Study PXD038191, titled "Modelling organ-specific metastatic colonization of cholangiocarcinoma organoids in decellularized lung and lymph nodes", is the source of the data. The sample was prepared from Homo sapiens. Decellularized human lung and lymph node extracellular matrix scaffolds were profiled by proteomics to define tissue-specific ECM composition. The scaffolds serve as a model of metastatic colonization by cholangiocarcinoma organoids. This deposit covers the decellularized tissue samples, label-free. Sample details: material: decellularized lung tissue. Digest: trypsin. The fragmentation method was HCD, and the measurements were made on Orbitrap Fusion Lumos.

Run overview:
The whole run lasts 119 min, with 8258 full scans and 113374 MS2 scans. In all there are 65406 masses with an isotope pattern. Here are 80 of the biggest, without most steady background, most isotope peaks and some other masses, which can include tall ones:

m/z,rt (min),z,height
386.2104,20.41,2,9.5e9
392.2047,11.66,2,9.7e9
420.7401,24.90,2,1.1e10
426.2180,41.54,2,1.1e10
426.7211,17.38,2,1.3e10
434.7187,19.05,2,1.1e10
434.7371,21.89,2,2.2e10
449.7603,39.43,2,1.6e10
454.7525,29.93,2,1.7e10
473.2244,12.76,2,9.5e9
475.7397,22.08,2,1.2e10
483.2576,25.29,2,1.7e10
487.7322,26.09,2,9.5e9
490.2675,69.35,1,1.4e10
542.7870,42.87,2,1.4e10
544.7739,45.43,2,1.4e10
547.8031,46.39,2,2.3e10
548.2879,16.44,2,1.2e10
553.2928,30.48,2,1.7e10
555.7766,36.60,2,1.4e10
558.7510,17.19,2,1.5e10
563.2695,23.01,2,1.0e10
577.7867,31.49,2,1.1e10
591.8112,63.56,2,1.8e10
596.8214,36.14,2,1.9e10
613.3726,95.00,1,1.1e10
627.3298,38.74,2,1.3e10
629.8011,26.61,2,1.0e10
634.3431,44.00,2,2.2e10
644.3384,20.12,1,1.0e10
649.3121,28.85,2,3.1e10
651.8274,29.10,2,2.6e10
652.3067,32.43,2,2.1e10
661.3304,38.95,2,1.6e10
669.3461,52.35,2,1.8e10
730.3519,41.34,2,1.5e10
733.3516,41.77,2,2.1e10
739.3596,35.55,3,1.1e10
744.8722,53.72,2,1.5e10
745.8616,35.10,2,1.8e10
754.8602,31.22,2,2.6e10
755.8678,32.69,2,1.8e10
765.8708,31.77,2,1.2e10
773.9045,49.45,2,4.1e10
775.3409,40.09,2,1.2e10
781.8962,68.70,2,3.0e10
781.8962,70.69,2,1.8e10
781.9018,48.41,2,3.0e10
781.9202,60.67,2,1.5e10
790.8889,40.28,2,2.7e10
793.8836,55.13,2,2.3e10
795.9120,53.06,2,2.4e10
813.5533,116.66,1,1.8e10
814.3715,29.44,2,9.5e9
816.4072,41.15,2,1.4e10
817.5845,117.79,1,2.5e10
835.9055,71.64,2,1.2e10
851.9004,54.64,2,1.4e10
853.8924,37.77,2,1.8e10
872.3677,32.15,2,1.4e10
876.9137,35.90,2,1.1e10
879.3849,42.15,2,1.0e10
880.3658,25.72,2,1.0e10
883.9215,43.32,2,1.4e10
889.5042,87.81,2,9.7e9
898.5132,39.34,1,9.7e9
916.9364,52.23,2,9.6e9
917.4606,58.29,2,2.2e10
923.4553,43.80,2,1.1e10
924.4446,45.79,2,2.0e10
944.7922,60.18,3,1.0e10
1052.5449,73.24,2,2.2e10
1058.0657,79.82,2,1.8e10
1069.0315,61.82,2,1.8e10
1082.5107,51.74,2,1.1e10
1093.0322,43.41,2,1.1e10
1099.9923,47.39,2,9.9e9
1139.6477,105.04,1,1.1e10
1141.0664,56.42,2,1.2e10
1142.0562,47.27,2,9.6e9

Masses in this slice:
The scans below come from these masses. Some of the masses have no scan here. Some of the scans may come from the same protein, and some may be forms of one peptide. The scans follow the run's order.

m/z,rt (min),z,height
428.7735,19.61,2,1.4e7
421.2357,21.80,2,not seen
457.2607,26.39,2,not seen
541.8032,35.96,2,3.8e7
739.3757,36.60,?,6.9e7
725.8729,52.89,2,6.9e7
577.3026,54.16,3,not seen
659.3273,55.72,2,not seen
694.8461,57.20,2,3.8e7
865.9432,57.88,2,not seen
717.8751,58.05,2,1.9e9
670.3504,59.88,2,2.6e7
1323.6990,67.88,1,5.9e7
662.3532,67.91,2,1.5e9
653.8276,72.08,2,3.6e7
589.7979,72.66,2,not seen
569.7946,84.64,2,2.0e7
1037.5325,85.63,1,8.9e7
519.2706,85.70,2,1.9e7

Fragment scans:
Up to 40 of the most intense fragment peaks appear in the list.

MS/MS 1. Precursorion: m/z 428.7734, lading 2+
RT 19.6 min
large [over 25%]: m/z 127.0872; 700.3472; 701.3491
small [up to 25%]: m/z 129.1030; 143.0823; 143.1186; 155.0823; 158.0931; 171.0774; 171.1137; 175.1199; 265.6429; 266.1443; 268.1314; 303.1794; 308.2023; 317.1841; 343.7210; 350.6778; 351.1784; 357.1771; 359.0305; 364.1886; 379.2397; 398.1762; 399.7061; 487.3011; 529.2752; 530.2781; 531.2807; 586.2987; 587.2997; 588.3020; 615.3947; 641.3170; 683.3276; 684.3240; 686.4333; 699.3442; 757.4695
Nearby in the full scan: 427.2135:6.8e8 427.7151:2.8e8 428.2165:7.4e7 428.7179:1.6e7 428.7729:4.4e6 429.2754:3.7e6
Candidate: VAAKAQLR - 90%
Peaks accounted for:
mz,ion
143.1186,a2
158.0931,y1-NH3
171.1137,b2
175.1199,y1
308.2023,y5++
343.7210,y6++
379.2397,y7++
487.3011,y4
615.3947,y5
686.4333,y6
757.4695,y7

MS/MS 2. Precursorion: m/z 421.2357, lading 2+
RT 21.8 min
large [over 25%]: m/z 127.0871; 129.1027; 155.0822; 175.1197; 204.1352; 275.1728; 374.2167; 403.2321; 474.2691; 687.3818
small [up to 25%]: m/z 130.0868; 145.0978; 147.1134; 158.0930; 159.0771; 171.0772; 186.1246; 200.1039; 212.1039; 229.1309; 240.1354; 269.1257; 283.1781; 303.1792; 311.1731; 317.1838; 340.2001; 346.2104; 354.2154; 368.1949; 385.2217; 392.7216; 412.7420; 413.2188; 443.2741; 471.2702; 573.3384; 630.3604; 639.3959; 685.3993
Candidate: GPGGVAGAAGK - 90%
Peaks accounted for:
mz,ion
127.0871,a2
129.1027,y1-H2O
130.0868,y1-NH3
147.1134,y1
155.0822,b2
186.1246,y2-H2O
200.1039,internal AGA
204.1352,y2
212.1039,b3
269.1257,b4
275.1728,y3
311.1731,internal PGGV
340.2001,a5
346.2104,y4
368.1949,b5
392.7216,y10++
403.2321,y5
474.2691,y6
573.3384,y7
630.3604,y8
687.3818,y9

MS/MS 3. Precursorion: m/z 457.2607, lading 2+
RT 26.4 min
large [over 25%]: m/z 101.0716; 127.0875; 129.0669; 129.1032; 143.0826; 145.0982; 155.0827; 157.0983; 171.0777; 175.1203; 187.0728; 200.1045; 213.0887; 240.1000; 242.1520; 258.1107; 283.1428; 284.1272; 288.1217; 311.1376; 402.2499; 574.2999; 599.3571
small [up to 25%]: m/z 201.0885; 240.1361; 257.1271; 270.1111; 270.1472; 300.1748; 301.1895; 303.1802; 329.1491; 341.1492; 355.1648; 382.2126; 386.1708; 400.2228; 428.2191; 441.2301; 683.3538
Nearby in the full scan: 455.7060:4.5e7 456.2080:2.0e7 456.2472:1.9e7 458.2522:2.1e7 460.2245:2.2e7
Candidate: GVGTPAAAAAK - 30%
Peaks accounted for:
mz,ion
129.1032,a2
157.0983,b2
300.1748,y7++
599.3571,y7

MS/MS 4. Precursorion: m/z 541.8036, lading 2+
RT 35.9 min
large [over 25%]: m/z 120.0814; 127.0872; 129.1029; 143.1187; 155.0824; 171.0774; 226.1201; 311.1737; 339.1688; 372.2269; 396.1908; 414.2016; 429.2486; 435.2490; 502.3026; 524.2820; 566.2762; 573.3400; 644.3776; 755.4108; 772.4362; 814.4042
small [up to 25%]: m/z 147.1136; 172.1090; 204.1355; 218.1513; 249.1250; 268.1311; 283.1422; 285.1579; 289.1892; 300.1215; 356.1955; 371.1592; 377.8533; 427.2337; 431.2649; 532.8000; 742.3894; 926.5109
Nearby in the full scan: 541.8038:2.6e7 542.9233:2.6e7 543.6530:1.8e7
Candidate: GVGPQAAAAAAAK - 99%
Peaks accounted for:
mz,ion
127.0872,internal GP-CO
129.1029,a2
147.1136,y1
155.0824,internal GP
218.1513,y2
226.1201,internal PQ
283.1422,internal GPQ
285.1579,internal AAAA
289.1892,y3
311.1737,b4
431.2649,y5
435.2490,y10++
502.3026,y6
532.8000,parent-H2O++
573.3400,y7
644.3776,y8
755.4108,y9-NH3
772.4362,y9
926.5109,y11

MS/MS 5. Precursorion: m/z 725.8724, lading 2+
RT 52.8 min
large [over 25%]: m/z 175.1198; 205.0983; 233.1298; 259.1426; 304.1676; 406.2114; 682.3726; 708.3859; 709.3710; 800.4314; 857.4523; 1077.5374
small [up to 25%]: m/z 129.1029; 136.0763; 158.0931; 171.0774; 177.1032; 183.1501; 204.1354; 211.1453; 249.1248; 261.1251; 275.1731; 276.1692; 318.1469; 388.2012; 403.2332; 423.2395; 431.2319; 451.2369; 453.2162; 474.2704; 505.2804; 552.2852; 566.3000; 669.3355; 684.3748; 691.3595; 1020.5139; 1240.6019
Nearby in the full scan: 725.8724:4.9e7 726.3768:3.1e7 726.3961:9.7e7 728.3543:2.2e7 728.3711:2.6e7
Relative to scan 2, this peptide measures about 609.27 Da heavier. The peaks in common include scan 2's y2, y3, y5 and y6.
Candidate: LPYGYGP[+15.9949]GGVAGAAGK - 70%
Peaks accounted for:
mz,ion
129.1029,y1-H2O
136.0763,Imm-Y
183.1501,a2
204.1354,y2
211.1453,b2
275.1731,y3
318.1469,internal PYG
403.2332,y5
431.2319,b4
474.2704,y6
669.3355,y15++
800.4314,y10
857.4523,y11
1020.5139,y12
1077.5374,y13
1240.6019,y14

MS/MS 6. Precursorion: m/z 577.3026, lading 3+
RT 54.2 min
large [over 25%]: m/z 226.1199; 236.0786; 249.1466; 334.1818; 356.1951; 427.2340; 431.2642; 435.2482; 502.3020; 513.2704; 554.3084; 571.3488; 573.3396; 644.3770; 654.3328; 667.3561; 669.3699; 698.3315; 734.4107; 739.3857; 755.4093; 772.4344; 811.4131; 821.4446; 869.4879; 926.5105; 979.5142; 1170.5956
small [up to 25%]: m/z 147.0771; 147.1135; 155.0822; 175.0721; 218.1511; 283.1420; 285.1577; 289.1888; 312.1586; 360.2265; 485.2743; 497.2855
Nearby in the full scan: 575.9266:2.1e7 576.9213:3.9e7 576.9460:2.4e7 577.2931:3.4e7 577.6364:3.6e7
Compared with scan 4, the neutral mass is about 647.29 Da heavier. Recurring here: that scan's y3, y5, y6, y7, y8, y9, y10++ and y11.
Candidate: AGYPTGTGVGPQAAAAAAAK - 99%
Peaks accounted for:
mz,ion
147.1135,y1
218.1511,y2
283.1420,internal GPQ
285.1577,internal AAAA
289.1888,y3
360.2265,y4
431.2642,y5
435.2482,y10++
485.2743,y6-NH3
502.3020,y6
513.2704,internal PTGTGV
573.3396,y7
644.3770,y8
755.4093,y9-NH3
772.4344,y9
869.4879,y10
926.5105,y11
Probably co-isolated: SSGTSYPDVLK, 2+, precursor 577.29. Ions: b2 175.0721, y5 571.3488, y6 734.4107, y7 821.4446, y9 979.5142

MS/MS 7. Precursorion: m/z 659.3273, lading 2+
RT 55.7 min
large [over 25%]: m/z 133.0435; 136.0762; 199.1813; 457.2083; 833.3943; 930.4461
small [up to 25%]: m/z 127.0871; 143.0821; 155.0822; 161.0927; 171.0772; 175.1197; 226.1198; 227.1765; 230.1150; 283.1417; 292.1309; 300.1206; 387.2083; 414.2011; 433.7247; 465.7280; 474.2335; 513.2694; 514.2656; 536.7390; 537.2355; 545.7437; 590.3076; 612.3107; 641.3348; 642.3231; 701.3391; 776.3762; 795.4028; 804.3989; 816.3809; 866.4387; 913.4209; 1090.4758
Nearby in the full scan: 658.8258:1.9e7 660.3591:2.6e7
Candidate: AGYPTGTGVGPQAAA - 60%
Peaks accounted for:
mz,ion
136.0762,Imm-Y
143.0821,y2-H2O
161.0927,y2
292.1309,b3
514.2656,y6
804.3989,b9

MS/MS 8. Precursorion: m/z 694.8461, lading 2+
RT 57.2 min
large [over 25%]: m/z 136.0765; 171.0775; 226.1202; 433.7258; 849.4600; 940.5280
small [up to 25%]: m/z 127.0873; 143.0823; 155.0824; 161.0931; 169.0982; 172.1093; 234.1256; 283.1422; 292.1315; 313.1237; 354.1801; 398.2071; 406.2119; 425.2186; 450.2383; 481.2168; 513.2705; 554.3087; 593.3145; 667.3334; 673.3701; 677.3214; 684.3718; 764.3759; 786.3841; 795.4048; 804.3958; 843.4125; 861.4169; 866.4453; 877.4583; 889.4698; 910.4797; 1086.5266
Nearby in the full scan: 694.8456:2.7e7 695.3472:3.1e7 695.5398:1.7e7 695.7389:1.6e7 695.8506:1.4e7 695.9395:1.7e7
Candidate: AGYPTGTGVGPQAAAA - 90%
Peaks accounted for:
mz,ion
136.0765,Imm-Y
143.0823,y2-H2O
161.0931,y2
283.1422,internal GPQ
292.1315,b3
354.1801,internal GPQA
513.2705,internal PTGTGV
684.3718,y8
786.3841,b9-H2O
804.3958,b9
843.4125,b10-H2O
861.4169,b10
1086.5266,b12

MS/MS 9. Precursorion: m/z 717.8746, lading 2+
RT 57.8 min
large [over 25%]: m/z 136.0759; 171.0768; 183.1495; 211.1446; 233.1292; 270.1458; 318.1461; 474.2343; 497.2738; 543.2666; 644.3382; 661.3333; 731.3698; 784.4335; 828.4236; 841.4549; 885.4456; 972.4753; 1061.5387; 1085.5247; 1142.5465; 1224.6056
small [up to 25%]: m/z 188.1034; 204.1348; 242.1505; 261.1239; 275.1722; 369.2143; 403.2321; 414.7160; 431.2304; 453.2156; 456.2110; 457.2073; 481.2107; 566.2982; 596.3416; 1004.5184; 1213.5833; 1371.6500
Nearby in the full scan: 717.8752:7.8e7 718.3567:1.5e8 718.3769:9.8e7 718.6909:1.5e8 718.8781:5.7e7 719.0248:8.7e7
Relative to scan 2, the neutral mass is about 593.28 Da heavier. The peaks in common include scan 2's y2, y3 and y5.
Candidate: LPYGYGPGGVAGAAGK - 99%
Peaks accounted for:
mz,ion
136.0759,Imm-Y
183.1495,a2
204.1348,y2
211.1446,b2
275.1722,y3
318.1461,internal PYG
403.2321,y5
431.2304,b4
481.2107,internal PYGY
661.3333,y15++
784.4335,y10
841.4549,y11
1004.5184,y12
1061.5387,y13
1224.6056,y14

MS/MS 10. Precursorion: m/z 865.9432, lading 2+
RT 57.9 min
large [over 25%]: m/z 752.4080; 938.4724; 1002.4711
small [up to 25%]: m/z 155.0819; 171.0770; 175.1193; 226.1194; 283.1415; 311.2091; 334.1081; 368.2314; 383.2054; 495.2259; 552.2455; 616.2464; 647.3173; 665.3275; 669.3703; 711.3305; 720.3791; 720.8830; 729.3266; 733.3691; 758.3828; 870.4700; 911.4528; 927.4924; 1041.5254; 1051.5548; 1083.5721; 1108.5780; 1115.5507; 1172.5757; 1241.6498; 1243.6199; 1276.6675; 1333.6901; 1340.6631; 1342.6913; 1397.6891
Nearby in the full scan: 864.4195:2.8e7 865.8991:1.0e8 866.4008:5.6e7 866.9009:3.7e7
Candidate: AGYPTGTGVGPQ[+0.9840]AAAAAAAK - 75%
Peaks accounted for:
mz,ion
720.3791,y17++
720.8830,y17++ isotope
870.4700,y10
927.4924,y11
1083.5721,y13
1241.6498,y15
1342.6913,y16

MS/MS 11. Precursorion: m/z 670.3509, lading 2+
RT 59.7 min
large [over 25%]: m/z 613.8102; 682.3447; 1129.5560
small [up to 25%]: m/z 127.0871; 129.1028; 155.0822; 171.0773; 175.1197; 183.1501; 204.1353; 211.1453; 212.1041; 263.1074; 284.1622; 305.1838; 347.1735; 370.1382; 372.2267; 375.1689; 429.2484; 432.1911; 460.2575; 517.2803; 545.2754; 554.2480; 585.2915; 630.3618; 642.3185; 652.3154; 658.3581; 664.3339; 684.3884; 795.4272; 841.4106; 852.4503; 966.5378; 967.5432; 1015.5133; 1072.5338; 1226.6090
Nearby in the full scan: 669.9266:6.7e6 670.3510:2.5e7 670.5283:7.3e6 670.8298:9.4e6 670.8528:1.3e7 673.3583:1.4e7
Candidate: LPGGYGLP[+15.9949]YTTGK - 50%
Peaks accounted for:
mz,ion
127.0871,internal PG-CO
129.1028,y1-H2O
155.0822,internal PG
183.1501,a2
204.1353,y2
211.1453,b2
212.1041,internal PGG
284.1622,internal GLP[+15.9949]
305.1838,y3
375.1689,internal PGGY
432.1911,internal PGGYG
517.2803,a6
545.2754,b6
613.8102,y12++
630.3618,a7
658.3581,b7
664.3339,y6-H2O
682.3447,y6
795.4272,y7
852.4503,y8
1015.5133,y9
1072.5338,y10
1129.5560,y11
1226.6090,y12

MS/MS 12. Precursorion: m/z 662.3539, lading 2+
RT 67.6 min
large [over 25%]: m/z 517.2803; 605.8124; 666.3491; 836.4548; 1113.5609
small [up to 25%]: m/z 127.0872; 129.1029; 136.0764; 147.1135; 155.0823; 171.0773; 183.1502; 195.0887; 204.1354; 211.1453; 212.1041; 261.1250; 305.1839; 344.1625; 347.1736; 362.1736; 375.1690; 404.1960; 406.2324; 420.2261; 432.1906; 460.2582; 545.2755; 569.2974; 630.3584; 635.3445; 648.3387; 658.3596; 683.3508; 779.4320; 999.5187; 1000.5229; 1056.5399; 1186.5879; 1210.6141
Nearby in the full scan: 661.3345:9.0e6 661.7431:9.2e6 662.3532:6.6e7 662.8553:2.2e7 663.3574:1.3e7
Candidate: LPGGYGLPYTTGK - 99%
Peaks accounted for:
mz,ion
127.0872,internal PG-CO
129.1029,y1-H2O
136.0764,Imm-Y
147.1135,y1
155.0823,internal PG
183.1502,a2
204.1354,y2
211.1453,b2
212.1041,internal PGG
261.1250,internal PY
305.1839,y3
344.1625,internal PYT-H2O
362.1736,internal PYT
375.1690,internal PGGY
406.2324,y4
432.1906,internal PGGYG
517.2803,a6
545.2755,b6
569.2974,y5
605.8124,y12++
648.3387,y6-H2O
658.3596,b7
666.3491,y6
779.4320,y7
836.4548,y8
999.5187,y9
1000.5229,y9 isotope
1056.5399,y10
1113.5609,y11
1210.6141,y12

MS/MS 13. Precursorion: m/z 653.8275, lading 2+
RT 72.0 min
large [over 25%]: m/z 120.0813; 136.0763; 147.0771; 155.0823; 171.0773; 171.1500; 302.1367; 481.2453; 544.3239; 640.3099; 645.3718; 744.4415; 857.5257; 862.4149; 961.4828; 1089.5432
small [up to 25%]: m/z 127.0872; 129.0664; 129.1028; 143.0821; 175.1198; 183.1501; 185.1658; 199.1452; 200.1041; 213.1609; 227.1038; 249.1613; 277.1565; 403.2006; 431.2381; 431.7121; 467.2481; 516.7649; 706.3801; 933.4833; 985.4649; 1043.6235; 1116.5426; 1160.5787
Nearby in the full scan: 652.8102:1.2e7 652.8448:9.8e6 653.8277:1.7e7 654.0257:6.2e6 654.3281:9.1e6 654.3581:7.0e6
Candidate: LPYGYGPGGVAGAAG - 85%
Peaks accounted for:
mz,ion
129.0664,y2-H2O
136.0763,Imm-Y
147.0771,y2
183.1501,a2
200.1041,y3-H2O
862.4149,b9
933.4833,a10
961.4828,b10
1089.5432,b12
1160.5787,b13

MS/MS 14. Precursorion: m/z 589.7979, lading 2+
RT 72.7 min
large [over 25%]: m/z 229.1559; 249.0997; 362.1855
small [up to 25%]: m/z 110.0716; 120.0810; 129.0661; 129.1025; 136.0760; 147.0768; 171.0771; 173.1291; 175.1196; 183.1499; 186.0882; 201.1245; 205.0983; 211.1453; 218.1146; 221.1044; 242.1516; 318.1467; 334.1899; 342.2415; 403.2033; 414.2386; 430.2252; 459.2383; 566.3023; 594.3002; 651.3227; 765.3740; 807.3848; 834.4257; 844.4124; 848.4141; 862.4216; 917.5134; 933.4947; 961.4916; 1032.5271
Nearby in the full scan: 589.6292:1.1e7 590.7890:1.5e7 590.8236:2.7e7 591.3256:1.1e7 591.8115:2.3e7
Against scan 13, this peptide measures about 128.06 Da lighter. The peaks in common include scan 13's b9 and b10. Shifted by that mass: that scan's b13 to 1032.5271 (b11 here).
Candidate: LPYGYGPGGVAGA - 99%
Peaks accounted for:
mz,ion
129.0661,y2-H2O
136.0760,Imm-Y
147.0768,y2
183.1499,a2
211.1453,b2
218.1146,y3
566.3023,a5
594.3002,b5
651.3227,b6
834.4257,a9
844.4124,b9-H2O
862.4216,b9
933.4947,a10
961.4916,b10
1032.5271,b11

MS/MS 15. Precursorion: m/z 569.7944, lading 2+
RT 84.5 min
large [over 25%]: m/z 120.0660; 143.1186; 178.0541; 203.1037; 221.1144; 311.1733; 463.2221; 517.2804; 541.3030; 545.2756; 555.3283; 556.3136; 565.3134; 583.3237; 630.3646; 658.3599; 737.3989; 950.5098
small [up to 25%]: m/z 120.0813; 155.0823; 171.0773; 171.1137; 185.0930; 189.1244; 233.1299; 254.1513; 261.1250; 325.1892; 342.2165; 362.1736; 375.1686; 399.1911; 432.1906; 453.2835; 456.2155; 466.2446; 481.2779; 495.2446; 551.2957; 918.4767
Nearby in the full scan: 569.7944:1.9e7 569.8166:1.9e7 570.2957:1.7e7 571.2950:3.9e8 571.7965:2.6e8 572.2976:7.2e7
Compared with scan 12, this peptide measures about 185.12 Da lighter. The peaks in common include scan 12's b6 and b7. Shifted by that mass: that scan's y3 to 120.0660 (y1 here), y4 to 221.1144 (y2 here).
Candidate: LPGGYGLPYTT - 99%
Peaks accounted for:
mz,ion
120.0660,y1
203.1037,y2-H2O
221.1144,y2
325.1892,b4
362.1736,internal PYT
375.1686,internal PGGY
432.1906,internal PGGYG
463.2221,y4-H2O
517.2804,a6
545.2756,b6
630.3646,a7
658.3599,b7
737.3989,b8-H2O
918.4767,b9

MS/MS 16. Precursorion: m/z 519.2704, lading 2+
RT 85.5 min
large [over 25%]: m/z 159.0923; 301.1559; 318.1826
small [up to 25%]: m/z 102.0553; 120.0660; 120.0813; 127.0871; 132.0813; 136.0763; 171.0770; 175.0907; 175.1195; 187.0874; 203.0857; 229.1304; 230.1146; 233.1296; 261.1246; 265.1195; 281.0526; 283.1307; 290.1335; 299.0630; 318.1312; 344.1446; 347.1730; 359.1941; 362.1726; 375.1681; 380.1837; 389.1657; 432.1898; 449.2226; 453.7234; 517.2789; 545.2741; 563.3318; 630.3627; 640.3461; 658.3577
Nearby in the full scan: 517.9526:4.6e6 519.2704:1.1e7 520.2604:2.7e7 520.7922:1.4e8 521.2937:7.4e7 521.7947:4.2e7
Compared with scan 15, this peptide measures about 101.05 Da lighter. The peaks in common include that scan's b6, b7 and y1.
Candidate: LPGGYGLPYT - 85%
Peaks accounted for:
mz,ion
102.0553,y1-H2O
120.0660,y1
136.0763,Imm-Y
265.1195,y2-H2O
283.1307,y2
362.1726,y3-H2O
380.1837,y3
517.2789,a6
545.2741,b6
630.3627,a7
640.3461,b7-H2O
658.3577,b7

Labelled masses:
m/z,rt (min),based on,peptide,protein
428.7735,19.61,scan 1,VAAKAQLR,ELN
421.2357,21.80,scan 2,GPGGVAGAAGK,ELN
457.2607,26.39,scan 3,GVGTPAAAAAK (only a guess),"ELN, if the peptide is right"
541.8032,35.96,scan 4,GVGPQAAAAAAAK,ELN
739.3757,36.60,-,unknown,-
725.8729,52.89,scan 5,LPYGYGP[+15.9949]GGVAGAAGK (uncertain),"ELN, if the peptide is right"
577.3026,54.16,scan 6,AGYPTGTGVGPQAAAAAAAK,ELN
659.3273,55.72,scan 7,AGYPTGTGVGPQAAA (uncertain),"ELN, if the peptide is right"
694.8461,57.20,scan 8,AGYPTGTGVGPQAAAA,ELN
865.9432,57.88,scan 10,AGYPTGTGVGPQ[+0.9840]AAAAAAAK (uncertain),"ELN, if the peptide is right"
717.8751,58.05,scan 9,LPYGYGPGGVAGAAGK,ELN
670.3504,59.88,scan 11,LPGGYGLP[+15.9949]YTTGK (only a guess),"ELN, if the peptide is right"
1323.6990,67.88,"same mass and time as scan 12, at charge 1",LPGGYGLPYTTGK,ELN
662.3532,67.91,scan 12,LPGGYGLPYTTGK,ELN
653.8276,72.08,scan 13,LPYGYGPGGVAGAAG,ELN
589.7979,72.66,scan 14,LPYGYGPGGVAGA,ELN
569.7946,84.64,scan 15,LPGGYGLPYTT,ELN
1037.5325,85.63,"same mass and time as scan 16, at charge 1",LPGGYGLPYT,ELN
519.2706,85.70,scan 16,LPGGYGLPYT,ELN

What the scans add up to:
- Scans 1, 2, 4, 6, 8, 9, 12, 13, 14, 15 and 16: 11 peptides of Elastin (ELN, P15502). These scans cover residues 213-261 and 563-570 of its 786 residues. Scans 3, 5, 7, 10 and 11 may belong here too.